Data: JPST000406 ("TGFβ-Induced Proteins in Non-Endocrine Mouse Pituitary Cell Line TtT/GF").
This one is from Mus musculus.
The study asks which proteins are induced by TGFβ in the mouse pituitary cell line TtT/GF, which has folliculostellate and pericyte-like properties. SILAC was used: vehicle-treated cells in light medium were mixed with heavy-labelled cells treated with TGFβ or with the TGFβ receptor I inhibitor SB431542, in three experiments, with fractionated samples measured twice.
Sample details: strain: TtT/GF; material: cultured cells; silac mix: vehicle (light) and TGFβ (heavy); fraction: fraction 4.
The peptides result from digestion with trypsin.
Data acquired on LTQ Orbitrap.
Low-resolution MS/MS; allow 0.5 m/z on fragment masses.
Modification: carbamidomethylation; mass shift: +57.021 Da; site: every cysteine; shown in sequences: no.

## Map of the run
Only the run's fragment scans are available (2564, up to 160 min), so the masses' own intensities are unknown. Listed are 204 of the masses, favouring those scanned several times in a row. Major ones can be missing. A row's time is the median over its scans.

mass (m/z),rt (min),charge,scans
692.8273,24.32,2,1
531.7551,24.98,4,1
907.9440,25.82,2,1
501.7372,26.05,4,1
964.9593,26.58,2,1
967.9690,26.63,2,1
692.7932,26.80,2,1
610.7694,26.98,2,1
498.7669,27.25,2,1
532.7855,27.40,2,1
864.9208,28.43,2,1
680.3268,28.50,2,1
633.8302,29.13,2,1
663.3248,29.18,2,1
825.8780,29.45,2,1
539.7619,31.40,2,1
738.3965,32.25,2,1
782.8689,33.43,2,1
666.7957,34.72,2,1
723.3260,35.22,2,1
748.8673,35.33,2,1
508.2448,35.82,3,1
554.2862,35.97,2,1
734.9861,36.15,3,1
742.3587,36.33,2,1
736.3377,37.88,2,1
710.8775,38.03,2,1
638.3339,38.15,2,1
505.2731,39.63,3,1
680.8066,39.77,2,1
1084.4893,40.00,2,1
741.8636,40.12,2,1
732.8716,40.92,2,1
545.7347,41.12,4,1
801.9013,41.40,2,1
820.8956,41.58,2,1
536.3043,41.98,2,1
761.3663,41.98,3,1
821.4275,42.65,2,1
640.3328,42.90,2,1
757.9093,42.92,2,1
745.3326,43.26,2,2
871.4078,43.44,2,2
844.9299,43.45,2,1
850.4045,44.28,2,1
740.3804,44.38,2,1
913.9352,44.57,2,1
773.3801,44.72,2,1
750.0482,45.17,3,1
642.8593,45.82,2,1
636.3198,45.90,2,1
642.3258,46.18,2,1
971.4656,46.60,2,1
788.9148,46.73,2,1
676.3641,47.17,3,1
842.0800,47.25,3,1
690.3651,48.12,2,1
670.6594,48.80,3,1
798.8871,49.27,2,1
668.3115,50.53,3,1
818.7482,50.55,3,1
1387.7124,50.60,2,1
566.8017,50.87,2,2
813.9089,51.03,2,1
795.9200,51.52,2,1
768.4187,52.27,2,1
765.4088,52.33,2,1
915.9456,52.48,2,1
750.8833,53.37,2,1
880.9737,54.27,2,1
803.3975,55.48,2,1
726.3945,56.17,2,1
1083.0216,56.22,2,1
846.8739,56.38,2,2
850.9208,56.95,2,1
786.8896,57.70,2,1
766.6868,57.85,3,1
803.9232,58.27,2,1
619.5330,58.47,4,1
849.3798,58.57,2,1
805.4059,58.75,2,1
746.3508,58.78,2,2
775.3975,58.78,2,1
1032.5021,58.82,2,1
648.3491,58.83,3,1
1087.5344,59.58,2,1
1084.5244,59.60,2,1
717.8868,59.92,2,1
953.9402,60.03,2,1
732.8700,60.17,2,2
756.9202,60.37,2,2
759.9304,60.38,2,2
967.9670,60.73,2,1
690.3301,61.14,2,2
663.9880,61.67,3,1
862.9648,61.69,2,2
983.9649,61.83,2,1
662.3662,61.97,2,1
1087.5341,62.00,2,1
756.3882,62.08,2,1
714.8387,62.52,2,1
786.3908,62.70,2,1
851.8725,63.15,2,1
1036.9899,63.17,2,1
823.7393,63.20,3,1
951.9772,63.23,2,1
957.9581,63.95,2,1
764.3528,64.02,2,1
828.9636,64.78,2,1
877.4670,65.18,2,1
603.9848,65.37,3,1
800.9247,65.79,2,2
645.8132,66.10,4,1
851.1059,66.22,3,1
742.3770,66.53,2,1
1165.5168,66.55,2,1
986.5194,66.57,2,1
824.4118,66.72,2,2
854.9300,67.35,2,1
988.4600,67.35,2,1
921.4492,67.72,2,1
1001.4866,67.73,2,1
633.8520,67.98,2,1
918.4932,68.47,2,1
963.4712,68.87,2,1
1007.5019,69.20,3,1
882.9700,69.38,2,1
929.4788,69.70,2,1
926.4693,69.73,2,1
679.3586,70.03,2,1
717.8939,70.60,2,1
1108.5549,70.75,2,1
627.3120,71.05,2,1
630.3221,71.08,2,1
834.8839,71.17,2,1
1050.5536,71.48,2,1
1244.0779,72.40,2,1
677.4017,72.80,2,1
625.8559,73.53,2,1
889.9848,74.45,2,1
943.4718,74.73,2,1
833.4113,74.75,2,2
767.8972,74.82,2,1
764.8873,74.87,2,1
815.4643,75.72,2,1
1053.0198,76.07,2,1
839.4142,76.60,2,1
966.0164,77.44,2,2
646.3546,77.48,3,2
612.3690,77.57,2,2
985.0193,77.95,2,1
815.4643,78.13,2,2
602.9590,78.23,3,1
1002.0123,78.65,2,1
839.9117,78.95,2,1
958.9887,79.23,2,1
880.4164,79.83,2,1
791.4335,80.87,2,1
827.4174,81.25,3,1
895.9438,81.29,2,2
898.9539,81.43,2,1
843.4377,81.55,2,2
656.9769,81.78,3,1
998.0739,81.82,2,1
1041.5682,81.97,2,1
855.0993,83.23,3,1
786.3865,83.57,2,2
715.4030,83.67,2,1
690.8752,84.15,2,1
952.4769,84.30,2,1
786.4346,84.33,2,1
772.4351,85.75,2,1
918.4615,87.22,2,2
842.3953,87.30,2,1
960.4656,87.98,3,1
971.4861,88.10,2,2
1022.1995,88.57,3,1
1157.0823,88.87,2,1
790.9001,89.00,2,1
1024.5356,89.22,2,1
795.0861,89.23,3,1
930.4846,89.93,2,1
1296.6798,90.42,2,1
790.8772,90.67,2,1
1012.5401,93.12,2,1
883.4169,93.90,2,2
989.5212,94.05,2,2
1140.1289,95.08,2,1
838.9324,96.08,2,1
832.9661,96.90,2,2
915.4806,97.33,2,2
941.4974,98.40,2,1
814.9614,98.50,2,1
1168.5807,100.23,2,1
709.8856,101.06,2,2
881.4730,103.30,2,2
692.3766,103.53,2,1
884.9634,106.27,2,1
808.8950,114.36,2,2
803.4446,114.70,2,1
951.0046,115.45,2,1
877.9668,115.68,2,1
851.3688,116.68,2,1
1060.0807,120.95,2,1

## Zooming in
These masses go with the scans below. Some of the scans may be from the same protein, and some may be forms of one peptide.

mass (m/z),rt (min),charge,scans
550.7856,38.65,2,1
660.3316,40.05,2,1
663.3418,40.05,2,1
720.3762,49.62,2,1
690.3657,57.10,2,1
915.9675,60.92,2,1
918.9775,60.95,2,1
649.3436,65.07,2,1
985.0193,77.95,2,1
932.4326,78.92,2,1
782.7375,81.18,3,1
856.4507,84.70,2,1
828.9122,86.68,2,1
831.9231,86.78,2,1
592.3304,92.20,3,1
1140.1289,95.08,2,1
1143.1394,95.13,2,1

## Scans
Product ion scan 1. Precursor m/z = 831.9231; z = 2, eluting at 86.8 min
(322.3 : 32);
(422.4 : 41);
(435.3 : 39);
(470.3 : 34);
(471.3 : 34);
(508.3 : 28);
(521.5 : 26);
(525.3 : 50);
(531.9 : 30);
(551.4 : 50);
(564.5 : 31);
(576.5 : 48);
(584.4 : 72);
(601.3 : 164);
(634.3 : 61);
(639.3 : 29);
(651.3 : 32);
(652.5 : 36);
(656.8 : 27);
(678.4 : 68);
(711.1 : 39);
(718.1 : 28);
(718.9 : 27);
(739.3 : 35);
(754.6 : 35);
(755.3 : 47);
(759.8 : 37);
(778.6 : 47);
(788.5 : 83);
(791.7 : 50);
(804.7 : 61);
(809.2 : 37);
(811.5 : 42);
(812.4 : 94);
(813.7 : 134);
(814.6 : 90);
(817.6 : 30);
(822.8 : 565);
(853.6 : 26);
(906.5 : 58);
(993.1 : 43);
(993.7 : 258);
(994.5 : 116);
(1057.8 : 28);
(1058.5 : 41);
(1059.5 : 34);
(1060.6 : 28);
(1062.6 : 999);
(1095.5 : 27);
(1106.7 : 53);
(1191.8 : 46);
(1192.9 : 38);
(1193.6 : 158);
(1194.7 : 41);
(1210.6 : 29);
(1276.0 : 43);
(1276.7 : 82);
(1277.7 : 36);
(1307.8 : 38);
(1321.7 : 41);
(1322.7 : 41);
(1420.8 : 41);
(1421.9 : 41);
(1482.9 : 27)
Marked peaks: 422.4 y3, 551.4 y4, 1062.6 y8, 531.9 y8++, 1193.6 y9, 1307.8 y10, 470.3 b4, 601.3 b5, 1482.9 b12, 584.4 b5-NH3, 811.5 b7-H2O, 812.4 b7-NH3, 1095.5 b9-NH3, 822.8 prec-H2O++, 1194.7 y9 isotope
Possible peptides: {"LLENMPMPWEQIR[+6.0201]": "secure"}
Source protein: Pre-mRNA-processing-splicing factor 8 (Prpf8, Q99PV0)

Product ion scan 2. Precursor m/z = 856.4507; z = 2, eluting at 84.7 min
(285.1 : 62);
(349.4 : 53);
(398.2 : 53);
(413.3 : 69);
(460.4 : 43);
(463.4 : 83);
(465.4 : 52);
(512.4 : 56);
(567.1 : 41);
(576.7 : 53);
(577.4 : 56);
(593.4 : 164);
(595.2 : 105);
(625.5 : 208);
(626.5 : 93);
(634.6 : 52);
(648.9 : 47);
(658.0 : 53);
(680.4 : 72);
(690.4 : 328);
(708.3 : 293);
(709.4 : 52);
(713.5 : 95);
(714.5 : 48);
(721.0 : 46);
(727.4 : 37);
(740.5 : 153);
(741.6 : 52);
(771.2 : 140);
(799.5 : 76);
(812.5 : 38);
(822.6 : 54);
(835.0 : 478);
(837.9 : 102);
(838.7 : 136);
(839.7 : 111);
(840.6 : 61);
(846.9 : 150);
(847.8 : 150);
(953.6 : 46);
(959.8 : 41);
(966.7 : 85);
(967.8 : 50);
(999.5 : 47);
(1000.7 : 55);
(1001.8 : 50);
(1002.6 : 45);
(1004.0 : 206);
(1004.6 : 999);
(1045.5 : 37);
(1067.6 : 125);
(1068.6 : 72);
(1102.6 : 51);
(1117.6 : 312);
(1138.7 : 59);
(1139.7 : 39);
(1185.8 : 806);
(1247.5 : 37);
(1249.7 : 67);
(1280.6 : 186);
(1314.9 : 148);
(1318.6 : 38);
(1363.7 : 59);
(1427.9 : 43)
Marked peaks: 1004.6 y9, 1117.6 y10, 1280.6 y11, 721.0 y12++, 595.2 b5, 708.3 b6, 1247.5 b11, 1318.6 b12, 690.4 b6-H2O, 1045.5 b9-H2O, 680.4 a6, 709.4 b6 isotope
Possible peptides: {"TGLCYLPEELAALQK[+6.0201]": "favoured"}
Source protein: Protein flightless-1 homolog (Flii, Q9JJ28), if the peptide is right

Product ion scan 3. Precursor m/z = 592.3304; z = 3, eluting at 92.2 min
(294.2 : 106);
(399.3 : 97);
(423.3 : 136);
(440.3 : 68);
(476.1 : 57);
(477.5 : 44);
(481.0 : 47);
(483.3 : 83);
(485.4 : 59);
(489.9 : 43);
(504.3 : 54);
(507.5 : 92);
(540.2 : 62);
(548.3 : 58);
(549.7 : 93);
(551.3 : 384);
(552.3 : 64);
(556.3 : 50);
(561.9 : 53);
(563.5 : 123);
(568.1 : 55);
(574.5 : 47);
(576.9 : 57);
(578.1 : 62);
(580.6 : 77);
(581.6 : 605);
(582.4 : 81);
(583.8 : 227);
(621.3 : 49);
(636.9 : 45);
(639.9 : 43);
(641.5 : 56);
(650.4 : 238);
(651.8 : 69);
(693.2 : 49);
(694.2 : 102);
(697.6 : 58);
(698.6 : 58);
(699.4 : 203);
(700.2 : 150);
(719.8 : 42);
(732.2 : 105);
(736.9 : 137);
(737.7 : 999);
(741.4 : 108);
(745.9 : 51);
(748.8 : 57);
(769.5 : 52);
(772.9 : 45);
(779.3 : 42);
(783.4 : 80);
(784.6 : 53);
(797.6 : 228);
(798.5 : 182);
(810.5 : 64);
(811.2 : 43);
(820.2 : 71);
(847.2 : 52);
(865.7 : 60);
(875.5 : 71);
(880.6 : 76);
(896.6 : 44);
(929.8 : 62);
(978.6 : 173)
Marked peaks: 294.2 y2, 423.3 y3, 551.3 y4, 650.4 y5, 797.6 y6, 399.3 y6++, 896.6 y7, 978.6 b8, 489.9 b8++, 563.5 b9++, 741.4 b12++, 552.3 y4 isotope
Possible peptides: {"MK[+6.0201]EEIIEVFVQELR[+6.0201]": "secure"}
Source protein: Vasodilator-stimulated phosphoprotein (Vasp, P70460)

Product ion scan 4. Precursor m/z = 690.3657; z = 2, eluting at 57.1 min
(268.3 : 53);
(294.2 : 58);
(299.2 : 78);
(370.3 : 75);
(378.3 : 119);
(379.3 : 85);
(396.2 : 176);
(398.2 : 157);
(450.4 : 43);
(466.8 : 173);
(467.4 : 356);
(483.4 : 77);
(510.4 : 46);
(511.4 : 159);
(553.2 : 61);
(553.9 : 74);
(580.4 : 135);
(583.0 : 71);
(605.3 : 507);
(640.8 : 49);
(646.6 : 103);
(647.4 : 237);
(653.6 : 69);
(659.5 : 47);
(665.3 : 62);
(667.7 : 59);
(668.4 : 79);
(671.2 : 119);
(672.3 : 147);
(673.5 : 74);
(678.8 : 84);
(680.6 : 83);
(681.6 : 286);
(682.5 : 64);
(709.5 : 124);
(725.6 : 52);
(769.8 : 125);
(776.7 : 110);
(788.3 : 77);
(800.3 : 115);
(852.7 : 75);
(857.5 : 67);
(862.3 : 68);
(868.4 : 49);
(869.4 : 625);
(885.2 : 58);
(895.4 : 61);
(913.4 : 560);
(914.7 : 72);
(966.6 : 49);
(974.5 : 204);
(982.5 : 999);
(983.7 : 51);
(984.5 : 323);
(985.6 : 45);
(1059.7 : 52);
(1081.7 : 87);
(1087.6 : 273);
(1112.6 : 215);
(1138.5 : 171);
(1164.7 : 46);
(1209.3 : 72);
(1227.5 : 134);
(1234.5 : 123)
Marked peaks: 268.3 y2, 396.2 y3, 467.4 y4, 580.4 y5, 709.5 y6, 869.4 y7, 982.5 y8, 1081.7 y9, 1138.5 y10, 605.3 y11++, 640.8 y12++, 299.2 b4, 398.2 b5, 511.4 b6, 671.2 b7, 800.3 b8, 913.4 b9, 984.5 b10, 1112.6 b11, 1227.5 b12, 895.4 b9-H2O, 966.6 b10-H2O, 370.3 a5, 681.6 prec-H2O++, 985.6 b10 isotope
Possible peptides: {"VAAGVLCELAQDK[+6.0201]": "secure"}
Source protein: Catenin beta-1 (Ctnnb1, Q02248) (or a close relative)

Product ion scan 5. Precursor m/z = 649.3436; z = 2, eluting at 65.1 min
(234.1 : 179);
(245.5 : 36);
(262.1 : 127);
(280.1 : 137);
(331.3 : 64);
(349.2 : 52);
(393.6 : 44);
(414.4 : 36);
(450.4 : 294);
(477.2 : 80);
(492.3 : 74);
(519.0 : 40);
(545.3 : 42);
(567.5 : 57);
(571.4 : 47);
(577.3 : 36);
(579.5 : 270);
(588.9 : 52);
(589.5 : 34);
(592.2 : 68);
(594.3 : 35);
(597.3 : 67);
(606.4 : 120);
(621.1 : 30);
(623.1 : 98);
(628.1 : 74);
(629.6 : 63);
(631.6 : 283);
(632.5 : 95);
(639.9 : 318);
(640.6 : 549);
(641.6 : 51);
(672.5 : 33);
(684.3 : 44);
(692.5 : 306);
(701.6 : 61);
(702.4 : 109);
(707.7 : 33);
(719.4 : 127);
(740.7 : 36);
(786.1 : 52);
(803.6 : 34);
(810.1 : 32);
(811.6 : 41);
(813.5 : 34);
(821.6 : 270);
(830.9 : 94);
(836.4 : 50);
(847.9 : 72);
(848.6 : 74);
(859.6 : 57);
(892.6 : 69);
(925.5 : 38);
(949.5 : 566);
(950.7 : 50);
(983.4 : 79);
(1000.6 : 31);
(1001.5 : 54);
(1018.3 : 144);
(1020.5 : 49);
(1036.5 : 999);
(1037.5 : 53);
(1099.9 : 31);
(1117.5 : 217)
Marked peaks: 280.1 y2, 450.4 y4, 579.5 y5, 692.5 y6, 821.6 y7, 892.6 y8, 949.5 y9, 1036.5 y10, 262.1 b2, 349.2 b3, 477.2 b5, 606.4 b6, 719.4 b7, 848.6 b8, 1117.5 b11, 803.6 y7-H2O, 702.4 b7-NH3, 1000.6 b10-H2O, 1001.5 b10-NH3, 234.1 a2, 640.6 prec-H2O++, 950.7 y9 isotope, 1037.5 y10 isotope
Possible peptides: {"NFSGAELEGLVR[+6.0201]": "secure"}
Source protein: Vesicle-fusing ATPase (Nsf, P46460)

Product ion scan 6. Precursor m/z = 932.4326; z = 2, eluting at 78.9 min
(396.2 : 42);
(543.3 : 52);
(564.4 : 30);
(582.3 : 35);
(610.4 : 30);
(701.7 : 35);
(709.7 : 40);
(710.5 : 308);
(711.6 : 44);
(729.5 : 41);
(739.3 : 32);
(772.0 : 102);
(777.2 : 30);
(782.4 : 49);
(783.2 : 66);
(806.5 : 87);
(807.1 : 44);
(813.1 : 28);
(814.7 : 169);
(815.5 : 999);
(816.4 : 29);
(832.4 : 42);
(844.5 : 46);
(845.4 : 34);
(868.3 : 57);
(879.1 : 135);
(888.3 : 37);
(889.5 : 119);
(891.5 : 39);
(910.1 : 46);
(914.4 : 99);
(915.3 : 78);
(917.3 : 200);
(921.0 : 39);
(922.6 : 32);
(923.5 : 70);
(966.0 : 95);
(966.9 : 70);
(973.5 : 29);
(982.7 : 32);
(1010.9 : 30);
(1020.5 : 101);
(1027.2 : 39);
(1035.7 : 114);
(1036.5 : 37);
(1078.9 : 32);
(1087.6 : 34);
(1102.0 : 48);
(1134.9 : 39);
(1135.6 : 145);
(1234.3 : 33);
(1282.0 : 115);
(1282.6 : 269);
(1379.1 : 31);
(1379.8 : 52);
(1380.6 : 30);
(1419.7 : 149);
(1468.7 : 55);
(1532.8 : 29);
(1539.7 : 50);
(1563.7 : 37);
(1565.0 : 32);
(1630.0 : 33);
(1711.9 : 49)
Marked peaks: 396.2 y4, 543.3 y5, 891.5 y8, 1020.5 y9, 1135.6 y10, 1282.6 y11, 1419.7 y12, 710.5 y12++, 1532.8 y13, 815.5 y14++, 582.3 b5, 729.5 b6, 844.5 b7, 973.5 b8, 1087.6 b9, 1468.7 b12, 1539.7 b13, 1711.9 b15, 806.5 y14-H2O++, 564.4 b5-H2O, 923.5 prec-H2O++
Possible peptides: {"SFPLHFDENSFFAGDK[+6.0201]": "secure"}
Source protein: ERO1-like protein alpha (Ero1a, Q8R180)

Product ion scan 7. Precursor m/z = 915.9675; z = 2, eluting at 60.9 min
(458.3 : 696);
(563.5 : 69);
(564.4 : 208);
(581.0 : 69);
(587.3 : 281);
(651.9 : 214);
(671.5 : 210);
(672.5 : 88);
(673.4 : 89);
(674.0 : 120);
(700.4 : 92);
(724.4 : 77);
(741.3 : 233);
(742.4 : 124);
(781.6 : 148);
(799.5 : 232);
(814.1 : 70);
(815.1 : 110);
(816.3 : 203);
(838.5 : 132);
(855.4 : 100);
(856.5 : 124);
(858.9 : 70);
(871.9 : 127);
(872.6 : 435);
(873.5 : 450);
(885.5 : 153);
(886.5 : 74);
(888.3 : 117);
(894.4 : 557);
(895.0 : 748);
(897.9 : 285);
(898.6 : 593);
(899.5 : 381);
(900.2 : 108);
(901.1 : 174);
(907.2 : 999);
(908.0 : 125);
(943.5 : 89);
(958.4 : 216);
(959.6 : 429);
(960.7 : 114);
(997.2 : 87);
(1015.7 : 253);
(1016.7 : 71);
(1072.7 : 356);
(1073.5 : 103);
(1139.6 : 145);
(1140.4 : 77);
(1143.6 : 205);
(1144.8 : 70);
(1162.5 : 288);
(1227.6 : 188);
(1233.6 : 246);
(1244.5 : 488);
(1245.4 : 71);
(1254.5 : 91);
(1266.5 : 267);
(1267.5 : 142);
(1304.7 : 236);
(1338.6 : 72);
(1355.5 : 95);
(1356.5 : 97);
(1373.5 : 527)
Marked peaks: 458.3 y4, 587.3 y5, 700.4 y6, 958.4 y9, 1015.7 y10, 1162.5 y11, 1233.6 y12, 1304.7 y13, 816.3 b8, 873.5 b9, 1244.5 b13, 1373.5 b14, 799.5 b8-NH3, 855.4 b9-H2O, 856.5 b9-NH3, 1227.6 b13-NH3, 1355.5 b14-H2O, 907.2 prec-H2O++, 1016.7 y10 isotope, 1245.4 b13 isotope
Possible peptides: {"QLGEVAAFGGSNIEPSVR": "secure"}
Source protein: Utrophin (Utrn, E9Q6R7)

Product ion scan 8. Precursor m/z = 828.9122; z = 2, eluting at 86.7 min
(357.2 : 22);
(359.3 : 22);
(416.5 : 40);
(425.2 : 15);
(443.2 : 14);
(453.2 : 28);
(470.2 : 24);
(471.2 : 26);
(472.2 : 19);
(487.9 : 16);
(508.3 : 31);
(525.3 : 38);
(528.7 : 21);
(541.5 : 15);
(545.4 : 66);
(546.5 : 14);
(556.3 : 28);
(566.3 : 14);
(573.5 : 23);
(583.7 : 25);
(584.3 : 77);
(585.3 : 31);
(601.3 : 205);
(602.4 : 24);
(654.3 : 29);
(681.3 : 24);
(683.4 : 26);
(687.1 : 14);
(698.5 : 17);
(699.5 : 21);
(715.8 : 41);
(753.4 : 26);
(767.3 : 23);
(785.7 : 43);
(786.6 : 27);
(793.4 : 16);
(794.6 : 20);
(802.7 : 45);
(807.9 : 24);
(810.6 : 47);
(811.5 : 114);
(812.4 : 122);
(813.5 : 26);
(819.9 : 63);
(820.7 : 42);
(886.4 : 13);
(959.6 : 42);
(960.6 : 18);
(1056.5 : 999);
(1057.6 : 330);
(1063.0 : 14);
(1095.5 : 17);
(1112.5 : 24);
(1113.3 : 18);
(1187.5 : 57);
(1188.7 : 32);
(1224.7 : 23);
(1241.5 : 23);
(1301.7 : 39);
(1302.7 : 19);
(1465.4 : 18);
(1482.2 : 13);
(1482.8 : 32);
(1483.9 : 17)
Relative to scan 1, this peptide measures about 6.02 Da lighter. The peaks in common include scan 1's b4, b5 and b12. Shifted by that mass: that scan's y4 to 545.4, y8 to 1056.5, y10 to 1301.7.
Marked peaks: 545.4 y4, 959.6 y7, 1056.5 y8, 1301.7 y10, 715.8 y11++, 470.2 b4, 601.3 b5, 1112.5 b9, 1482.8 b12, 810.6 y6-H2O, 453.2 b4-NH3, 584.3 b5-NH3, 812.4 b7-NH3, 1224.7 b10-NH3, 811.5 y6-NH3 or b7-H2O, 546.5 y4 isotope, 585.3 b5-NH3 isotope, 602.4 b5 isotope, 813.5 b7-NH3 isotope, 960.6 y7 isotope, 1057.6 y8 isotope, 1302.7 y10 isotope, 1483.9 b12 isotope
Possible peptides: {"LLENMPMPWEQIR": "secure"}
Source protein: Pre-mRNA-processing-splicing factor 8 (Prpf8, Q99PV0)

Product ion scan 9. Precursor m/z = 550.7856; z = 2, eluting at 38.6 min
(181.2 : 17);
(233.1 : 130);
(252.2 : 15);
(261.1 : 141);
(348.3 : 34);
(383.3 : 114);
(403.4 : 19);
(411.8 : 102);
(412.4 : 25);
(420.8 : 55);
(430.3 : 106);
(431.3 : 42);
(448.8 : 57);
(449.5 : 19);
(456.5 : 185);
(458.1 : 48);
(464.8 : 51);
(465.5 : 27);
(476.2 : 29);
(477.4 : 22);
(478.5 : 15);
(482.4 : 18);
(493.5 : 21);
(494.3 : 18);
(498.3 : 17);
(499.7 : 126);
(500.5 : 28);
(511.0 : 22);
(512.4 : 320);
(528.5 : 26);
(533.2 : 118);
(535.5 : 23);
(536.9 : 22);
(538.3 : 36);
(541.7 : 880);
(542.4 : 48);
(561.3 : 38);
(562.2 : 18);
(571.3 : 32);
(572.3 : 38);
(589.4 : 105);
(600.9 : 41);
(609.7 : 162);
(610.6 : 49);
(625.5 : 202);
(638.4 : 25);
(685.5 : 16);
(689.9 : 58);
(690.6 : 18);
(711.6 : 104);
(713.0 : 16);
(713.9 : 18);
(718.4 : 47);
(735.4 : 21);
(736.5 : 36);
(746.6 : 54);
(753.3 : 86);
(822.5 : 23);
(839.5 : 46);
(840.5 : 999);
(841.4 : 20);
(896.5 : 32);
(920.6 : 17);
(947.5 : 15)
Marked peaks: 181.2 y1, 383.3 y3, 512.4 y4, 625.5 y5, 753.3 y6, 840.5 y7, 420.8 y7++, 261.1 b2, 348.3 b3, 476.2 b4, 589.4 b5, 718.4 b6, 735.4 y6-H2O, 736.5 y6-NH3, 822.5 y7-H2O, 411.8 y7-H2O++, 571.3 b5-H2O, 572.3 b5-NH3, 233.1 a2, 541.7 prec-H2O++, 841.4 y7 isotope
Possible peptides: {"FLSQIESDR[+6.0201]": "secure"}
Source protein: Hexokinase-1 (Hk1, P17710) (or a close relative)

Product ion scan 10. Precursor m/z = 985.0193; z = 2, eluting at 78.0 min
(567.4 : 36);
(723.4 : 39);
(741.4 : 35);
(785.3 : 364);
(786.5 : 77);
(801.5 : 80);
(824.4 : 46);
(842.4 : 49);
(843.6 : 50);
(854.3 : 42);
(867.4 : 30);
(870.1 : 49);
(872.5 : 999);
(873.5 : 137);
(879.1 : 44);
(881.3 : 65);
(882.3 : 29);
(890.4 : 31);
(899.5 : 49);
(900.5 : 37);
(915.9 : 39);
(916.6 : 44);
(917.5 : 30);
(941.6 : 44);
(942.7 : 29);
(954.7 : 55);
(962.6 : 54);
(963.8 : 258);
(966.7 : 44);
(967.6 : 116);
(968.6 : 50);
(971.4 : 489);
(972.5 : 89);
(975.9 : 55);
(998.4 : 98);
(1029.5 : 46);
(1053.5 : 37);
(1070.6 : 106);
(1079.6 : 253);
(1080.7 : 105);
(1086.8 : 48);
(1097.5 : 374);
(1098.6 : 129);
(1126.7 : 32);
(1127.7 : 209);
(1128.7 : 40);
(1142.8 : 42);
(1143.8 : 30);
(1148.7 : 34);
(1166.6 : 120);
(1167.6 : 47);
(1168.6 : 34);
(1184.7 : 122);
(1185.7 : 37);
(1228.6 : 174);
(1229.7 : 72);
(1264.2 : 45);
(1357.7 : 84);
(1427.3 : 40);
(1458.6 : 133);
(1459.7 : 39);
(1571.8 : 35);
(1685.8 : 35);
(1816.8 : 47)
Marked peaks: 785.3 y6, 872.5 y7, 971.4 y8, 1070.6 y9, 1127.7 y10, 1228.6 y11, 1357.7 y12, 1458.6 y13, 1571.8 y14, 879.1 y16++, 741.4 b7, 842.4 b8, 899.5 b9, 998.4 b10, 1097.5 b11, 1184.7 b12, 1685.8 b16, 1816.8 b17, 854.3 y7-H2O, 1053.5 y9-NH3, 723.4 b7-H2O, 824.4 b8-H2O, 881.3 b9-H2O, 1079.6 b11-H2O, 1166.6 b12-H2O, 975.9 prec-H2O++, 873.5 y7 isotope, 972.5 y8 isotope, 1080.7 b11-H2O isotope, 1098.6 b11 isotope, 1128.7 y10 isotope, 1185.7 b12 isotope, 1229.7 y11 isotope, 1459.7 y13 isotope
Possible peptides: {"VLGQLTETGVVSPEQFMK[+6.0201]": "secure"}
Source protein: Glucosamine 6-phosphate N-acetyltransferase (Gnpnat1, Q9JK38)

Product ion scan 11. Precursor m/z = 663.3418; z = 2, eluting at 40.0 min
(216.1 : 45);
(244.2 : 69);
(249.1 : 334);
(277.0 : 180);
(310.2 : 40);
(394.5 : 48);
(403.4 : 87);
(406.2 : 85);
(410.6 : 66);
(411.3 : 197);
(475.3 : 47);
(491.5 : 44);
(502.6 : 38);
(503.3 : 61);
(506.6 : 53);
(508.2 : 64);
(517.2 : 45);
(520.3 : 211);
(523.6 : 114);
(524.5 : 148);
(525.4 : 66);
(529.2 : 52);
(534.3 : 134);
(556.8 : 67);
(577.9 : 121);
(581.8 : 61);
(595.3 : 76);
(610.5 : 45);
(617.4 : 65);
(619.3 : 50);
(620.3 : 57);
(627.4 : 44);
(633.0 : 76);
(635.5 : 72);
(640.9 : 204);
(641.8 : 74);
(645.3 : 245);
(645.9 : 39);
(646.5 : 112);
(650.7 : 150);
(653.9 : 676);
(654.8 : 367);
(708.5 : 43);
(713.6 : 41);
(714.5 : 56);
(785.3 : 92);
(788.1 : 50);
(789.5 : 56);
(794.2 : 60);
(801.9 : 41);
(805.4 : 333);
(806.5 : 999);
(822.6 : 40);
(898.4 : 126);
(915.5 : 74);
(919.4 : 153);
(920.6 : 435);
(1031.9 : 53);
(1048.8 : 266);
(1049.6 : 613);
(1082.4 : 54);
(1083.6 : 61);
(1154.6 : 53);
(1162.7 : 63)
Marked peaks: 310.2 y2, 411.3 y3, 524.5 y4, 806.5 y7, 920.6 y8, 1049.6 y9, 1162.7 y10, 406.2 b3, 520.3 b4, 617.4 b5, 915.5 b8, 789.5 y7-NH3, 503.3 b4-NH3, 714.5 b6-NH3, 785.3 b7-NH3, 249.1 a2, 653.9 prec-H2O++
Possible peptides: {"YLENPNALTER[+6.0201]": "secure"}
Source protein: KN motif and ankyrin repeat domain-containing protein 2 (Kank2, Q8BX02)

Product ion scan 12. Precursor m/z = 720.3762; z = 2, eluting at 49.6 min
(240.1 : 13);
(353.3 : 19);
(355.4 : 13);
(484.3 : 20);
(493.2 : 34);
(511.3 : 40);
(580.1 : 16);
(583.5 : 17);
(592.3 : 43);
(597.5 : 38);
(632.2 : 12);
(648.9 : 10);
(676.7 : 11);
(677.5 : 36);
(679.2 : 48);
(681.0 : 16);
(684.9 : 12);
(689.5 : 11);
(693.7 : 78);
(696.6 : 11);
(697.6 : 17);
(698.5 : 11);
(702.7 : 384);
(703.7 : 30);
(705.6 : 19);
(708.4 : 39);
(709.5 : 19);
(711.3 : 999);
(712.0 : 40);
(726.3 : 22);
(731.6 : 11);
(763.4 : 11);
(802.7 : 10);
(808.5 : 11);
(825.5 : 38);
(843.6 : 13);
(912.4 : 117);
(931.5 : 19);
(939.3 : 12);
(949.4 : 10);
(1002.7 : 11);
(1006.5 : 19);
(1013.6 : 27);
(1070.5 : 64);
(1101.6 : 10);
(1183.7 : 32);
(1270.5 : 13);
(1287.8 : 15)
Marked peaks: 484.3 y4, 726.3 y6, 912.4 y8, 1013.6 y9, 1070.5 y10, 1183.7 y11, 592.3 y11++, 708.4 y6-H2O, 511.3 b5-NH3, 711.3 prec-H2O++, 709.5 y6-H2O isotope
Possible peptides: {"QQLGTSVELEMAK[+6.0201]": "secure"}
Source protein: Tropomodulin-3 (Tmod3, Q9JHJ0)

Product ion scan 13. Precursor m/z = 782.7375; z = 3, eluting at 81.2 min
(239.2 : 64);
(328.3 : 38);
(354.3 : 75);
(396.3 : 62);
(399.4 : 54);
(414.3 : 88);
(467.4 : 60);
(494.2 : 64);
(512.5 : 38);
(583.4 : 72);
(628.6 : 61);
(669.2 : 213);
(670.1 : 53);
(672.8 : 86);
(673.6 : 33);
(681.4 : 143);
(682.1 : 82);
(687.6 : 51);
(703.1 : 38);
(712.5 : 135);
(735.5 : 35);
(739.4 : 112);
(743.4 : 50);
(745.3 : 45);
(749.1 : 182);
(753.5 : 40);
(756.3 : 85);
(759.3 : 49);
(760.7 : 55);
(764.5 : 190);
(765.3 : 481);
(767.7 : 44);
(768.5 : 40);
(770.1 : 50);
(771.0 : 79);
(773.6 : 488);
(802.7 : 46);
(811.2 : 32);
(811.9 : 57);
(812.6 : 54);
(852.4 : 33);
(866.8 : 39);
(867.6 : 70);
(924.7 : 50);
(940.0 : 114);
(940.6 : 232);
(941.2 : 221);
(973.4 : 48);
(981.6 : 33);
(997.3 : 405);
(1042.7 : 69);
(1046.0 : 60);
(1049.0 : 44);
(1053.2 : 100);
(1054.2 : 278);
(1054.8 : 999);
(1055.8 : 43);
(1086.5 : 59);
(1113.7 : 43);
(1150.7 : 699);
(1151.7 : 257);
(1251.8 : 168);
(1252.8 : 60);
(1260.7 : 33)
Marked peaks: 494.2 y4, 628.6 y5, 812.6 y7, 1042.7 y9, 1113.7 y10, 1260.7 y11, 687.6 y12++, 802.7 y14++, 940.6 y16++, 997.3 y17++, 1054.8 y18++, 749.1 y19+++, 239.2 b2, 354.3 b3, 467.4 b4, 743.4 b6, 973.4 b8, 1086.5 b9, 1049.0 b18++
Possible peptides: {"THDIFEDDIFATEAIK[+6.0201]PFPK[+6.0201]": "secure"}
Source protein: WASH complex subunit 2 (Washc2, Q6PGL7)

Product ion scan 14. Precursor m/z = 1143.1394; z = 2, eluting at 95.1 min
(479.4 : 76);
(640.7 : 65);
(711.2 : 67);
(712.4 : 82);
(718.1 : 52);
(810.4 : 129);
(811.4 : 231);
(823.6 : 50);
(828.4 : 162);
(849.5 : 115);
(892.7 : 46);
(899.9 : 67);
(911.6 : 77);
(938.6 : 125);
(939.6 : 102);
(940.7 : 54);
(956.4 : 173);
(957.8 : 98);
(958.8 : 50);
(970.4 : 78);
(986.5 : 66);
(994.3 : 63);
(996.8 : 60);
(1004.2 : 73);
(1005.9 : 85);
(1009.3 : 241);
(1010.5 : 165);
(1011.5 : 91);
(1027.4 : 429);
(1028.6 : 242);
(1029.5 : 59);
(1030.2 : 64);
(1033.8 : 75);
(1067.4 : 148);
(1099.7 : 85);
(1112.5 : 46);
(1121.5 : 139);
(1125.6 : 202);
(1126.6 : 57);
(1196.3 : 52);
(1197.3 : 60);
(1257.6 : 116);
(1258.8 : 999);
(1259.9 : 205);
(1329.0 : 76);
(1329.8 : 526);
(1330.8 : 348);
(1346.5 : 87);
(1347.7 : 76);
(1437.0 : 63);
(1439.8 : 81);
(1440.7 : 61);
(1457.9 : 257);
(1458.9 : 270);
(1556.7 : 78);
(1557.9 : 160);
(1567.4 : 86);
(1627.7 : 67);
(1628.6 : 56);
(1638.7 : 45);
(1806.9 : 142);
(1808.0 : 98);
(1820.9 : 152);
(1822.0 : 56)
Marked peaks: 479.4 y4, 849.5 y8, 1033.8 y10, 1258.8 y12, 1329.8 y13, 1457.9 y14, 828.4 b8, 956.4 b9, 1027.4 b10, 1806.9 b18, 1439.8 y14-H2O, 711.2 b7-H2O, 712.4 b7-NH3, 810.4 b8-H2O, 811.4 b8-NH3, 938.6 b9-H2O, 1028.6 b10 isotope, 1259.9 y12 isotope, 1330.8 y13 isotope, 1458.9 y14 isotope, 1808.0 b18 isotope
Possible peptides: {"NTLVTEAVQAPQLAAEAVNVIK[+6.0201]": "probable"}
Source protein: H/ACA ribonucleoprotein complex subunit DKC1 (Dkc1, Q9ESX5)

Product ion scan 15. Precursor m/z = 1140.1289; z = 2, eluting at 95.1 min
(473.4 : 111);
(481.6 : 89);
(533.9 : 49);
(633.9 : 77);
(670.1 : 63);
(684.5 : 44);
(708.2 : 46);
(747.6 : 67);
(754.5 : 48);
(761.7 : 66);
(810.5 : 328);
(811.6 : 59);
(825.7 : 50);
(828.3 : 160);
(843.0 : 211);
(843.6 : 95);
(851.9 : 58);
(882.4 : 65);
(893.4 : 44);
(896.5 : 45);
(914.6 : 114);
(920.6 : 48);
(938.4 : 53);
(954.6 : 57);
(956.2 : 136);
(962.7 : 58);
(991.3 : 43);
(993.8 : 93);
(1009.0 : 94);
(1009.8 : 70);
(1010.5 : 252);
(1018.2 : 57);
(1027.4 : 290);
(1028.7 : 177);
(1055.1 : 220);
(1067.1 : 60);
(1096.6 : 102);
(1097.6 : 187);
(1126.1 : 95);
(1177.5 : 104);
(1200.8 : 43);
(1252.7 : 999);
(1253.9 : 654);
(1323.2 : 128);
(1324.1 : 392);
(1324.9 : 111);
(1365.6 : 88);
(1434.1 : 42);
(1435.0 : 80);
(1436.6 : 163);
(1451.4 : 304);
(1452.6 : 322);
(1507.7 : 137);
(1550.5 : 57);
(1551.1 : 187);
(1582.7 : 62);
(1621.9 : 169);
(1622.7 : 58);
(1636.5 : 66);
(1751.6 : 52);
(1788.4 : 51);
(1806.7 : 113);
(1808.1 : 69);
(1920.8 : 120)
Against scan 14, this peptide measures about 6.02 Da lighter. The peaks in common include scan 14's b8, b9 and b18. Shifted by that mass: scan 14's y4 to 473.4, y8 to 843.6, y12 to 1252.7, y13 to 1324.1, y14 to 1451.4.
Marked peaks: 473.4 y4, 843.6 y8, 914.6 y9, 1252.7 y12, 1324.1 y13, 1451.4 y14, 1621.9 y16, 828.3 b8, 956.2 b9, 1365.6 b13, 1436.6 b14, 1507.7 b15, 1806.7 b18, 1920.8 b19, 896.5 y9-H2O, 810.5 b8-H2O, 938.4 b9-H2O, 1096.6 a11, 1010.5 b10-NH3 or y10-NH3, 1027.4 b10 or y10, 1324.9 y13 isotope, 1452.6 y14 isotope, 1622.7 y16 isotope
Possible peptides: {"NTLVTEAVQAPQLAAEAVNVIK": "secure"}
Source protein: H/ACA ribonucleoprotein complex subunit DKC1 (Dkc1, Q9ESX5)

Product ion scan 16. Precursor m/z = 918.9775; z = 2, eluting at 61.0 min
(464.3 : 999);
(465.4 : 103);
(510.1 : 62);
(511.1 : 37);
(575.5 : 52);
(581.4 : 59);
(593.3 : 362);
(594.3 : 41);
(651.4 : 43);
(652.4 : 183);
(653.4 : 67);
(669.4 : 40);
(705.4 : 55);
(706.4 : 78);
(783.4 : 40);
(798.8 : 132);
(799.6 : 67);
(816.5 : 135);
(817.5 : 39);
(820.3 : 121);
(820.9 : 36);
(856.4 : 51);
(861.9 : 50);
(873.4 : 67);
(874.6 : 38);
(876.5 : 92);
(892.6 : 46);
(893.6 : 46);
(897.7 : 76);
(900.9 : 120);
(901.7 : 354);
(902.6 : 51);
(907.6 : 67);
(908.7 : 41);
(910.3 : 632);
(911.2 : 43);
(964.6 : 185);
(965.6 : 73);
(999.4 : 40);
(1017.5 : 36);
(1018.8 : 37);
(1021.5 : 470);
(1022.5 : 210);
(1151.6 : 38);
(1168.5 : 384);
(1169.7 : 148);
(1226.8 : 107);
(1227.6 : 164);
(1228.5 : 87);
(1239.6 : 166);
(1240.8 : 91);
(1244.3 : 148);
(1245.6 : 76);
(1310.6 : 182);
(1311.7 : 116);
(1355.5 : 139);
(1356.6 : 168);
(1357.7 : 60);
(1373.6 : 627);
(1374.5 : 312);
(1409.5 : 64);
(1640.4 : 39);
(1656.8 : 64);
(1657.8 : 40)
Against scan 7, the neutral mass is about 6.02 Da heavier. Shared peaks include scan 7's b8, b9, b13 and b14. Moved by the same mass: that scan's y4 to 464.3, y5 to 593.3, y6 to 706.4, y9 to 964.6, y10 to 1021.5.
Marked peaks: 464.3 y4, 593.3 y5, 706.4 y6, 820.3 y7, 907.6 y8, 964.6 y9, 1021.5 y10, 1168.5 y11, 1239.6 y12, 1310.6 y13, 1409.5 y14, 705.4 y14++, 798.8 y16++, 669.4 b7, 816.5 b8, 873.4 b9, 1017.5 b11, 1244.3 b13, 1373.6 b14, 1656.8 b17, 1151.6 y11-NH3, 510.1 b5-NH3, 581.4 b6-NH3, 651.4 b7-H2O, 652.4 b7-NH3, 856.4 b9-NH3, 999.4 b11-H2O, 1227.6 b13-NH3, 1355.5 b14-H2O, 1356.6 b14-NH3, 910.3 prec-H2O++, 465.4 y4 isotope, 594.3 y5 isotope, 653.4 b7-NH3 isotope, 817.5 b8 isotope, 874.6 b9 isotope, 908.7 y8 isotope, 965.6 y9 isotope, 1022.5 y10 isotope, 1169.7 y11 isotope, 1228.5 b13-NH3 isotope, 1311.7 y13 isotope, 1357.7 b14-NH3 isotope, 1374.5 b14 isotope, 1657.8 b17 isotope
Possible peptides: {"QLGEVAAFGGSNIEPSVR[+6.0201]": "secure"}
Source protein: Utrophin (Utrn, E9Q6R7)

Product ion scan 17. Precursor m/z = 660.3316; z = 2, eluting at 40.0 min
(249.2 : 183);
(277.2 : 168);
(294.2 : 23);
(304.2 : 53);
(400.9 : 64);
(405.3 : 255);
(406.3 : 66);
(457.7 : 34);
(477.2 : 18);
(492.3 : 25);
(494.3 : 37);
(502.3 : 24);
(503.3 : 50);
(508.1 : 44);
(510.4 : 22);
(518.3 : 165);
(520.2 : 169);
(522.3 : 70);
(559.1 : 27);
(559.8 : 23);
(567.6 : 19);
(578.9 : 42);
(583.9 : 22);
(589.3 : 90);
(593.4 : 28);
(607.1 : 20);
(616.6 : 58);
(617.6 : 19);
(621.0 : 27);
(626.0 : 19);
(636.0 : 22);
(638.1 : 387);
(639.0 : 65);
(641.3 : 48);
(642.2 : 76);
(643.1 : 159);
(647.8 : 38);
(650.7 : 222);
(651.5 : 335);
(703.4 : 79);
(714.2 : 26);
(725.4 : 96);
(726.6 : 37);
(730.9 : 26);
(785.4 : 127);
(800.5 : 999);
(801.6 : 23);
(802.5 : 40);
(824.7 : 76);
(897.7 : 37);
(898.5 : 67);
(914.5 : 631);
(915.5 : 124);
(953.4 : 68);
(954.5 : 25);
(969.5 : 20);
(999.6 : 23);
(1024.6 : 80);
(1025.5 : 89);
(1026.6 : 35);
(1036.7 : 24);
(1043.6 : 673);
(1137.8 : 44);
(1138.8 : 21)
Relative to scan 11, this peptide measures about 6.02 Da lighter. Recurring here: scan 11's b4. Moved by the same mass: that scan's y2 to 304.2, y3 to 405.3, y4 to 518.3, y7 to 800.5, y8 to 914.5.
Marked peaks: 304.2 y2, 405.3 y3, 518.3 y4, 589.3 y5, 800.5 y7, 914.5 y8, 1043.6 y9, 522.3 y9++, 578.9 y10++, 277.2 b2, 520.2 b4, 802.5 b7, 1025.5 y9-H2O, 502.3 b4-H2O, 503.3 b4-NH3, 785.4 b7-NH3, 898.5 b8-NH3, 999.6 b9-NH3, 249.2 a2, 492.3 a4, 651.5 prec-H2O++, 801.6 y7 isotope
Possible peptides: {"YLENPNALTER": "secure"}
Source protein: KN motif and ankyrin repeat domain-containing protein 2 (Kank2, Q8BX02)

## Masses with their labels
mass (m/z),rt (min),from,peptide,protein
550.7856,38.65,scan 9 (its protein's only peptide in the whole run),FLSQIESDR[+6.0201],Hk1 (or a close relative) (rests on one peptide)
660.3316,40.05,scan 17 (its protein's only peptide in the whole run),YLENPNALTER,Kank2 (rests on one peptide)
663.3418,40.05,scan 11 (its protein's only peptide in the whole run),YLENPNALTER[+6.0201],Kank2 (rests on one peptide)
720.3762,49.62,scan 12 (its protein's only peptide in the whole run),QQLGTSVELEMAK[+6.0201],Tmod3 (rests on one peptide)
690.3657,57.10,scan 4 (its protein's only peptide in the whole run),VAAGVLCELAQDK[+6.0201],Ctnnb1 (or a close relative) (rests on one peptide)
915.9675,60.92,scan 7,QLGEVAAFGGSNIEPSVR,Utrn
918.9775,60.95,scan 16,QLGEVAAFGGSNIEPSVR[+6.0201],Utrn
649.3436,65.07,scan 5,NFSGAELEGLVR[+6.0201],Nsf
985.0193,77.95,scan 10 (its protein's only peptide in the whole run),VLGQLTETGVVSPEQFMK[+6.0201],Gnpnat1 (rests on one peptide)
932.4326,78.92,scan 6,SFPLHFDENSFFAGDK[+6.0201],Ero1a
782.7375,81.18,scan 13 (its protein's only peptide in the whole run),THDIFEDDIFATEAIK[+6.0201]PFPK[+6.0201],Washc2 (rests on one peptide)
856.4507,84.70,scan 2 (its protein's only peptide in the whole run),TGLCYLPEELAALQK[+6.0201] (uncertain),"Flii, if the peptide is right (rests on one peptide)"
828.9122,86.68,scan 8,LLENMPMPWEQIR,Prpf8
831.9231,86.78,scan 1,LLENMPMPWEQIR[+6.0201],Prpf8
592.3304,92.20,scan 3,MK[+6.0201]EEIIEVFVQELR[+6.0201],Vasp
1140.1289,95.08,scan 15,NTLVTEAVQAPQLAAEAVNVIK,Dkc1
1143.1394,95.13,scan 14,NTLVTEAVQAPQLAAEAVNVIK[+6.0201],Dkc1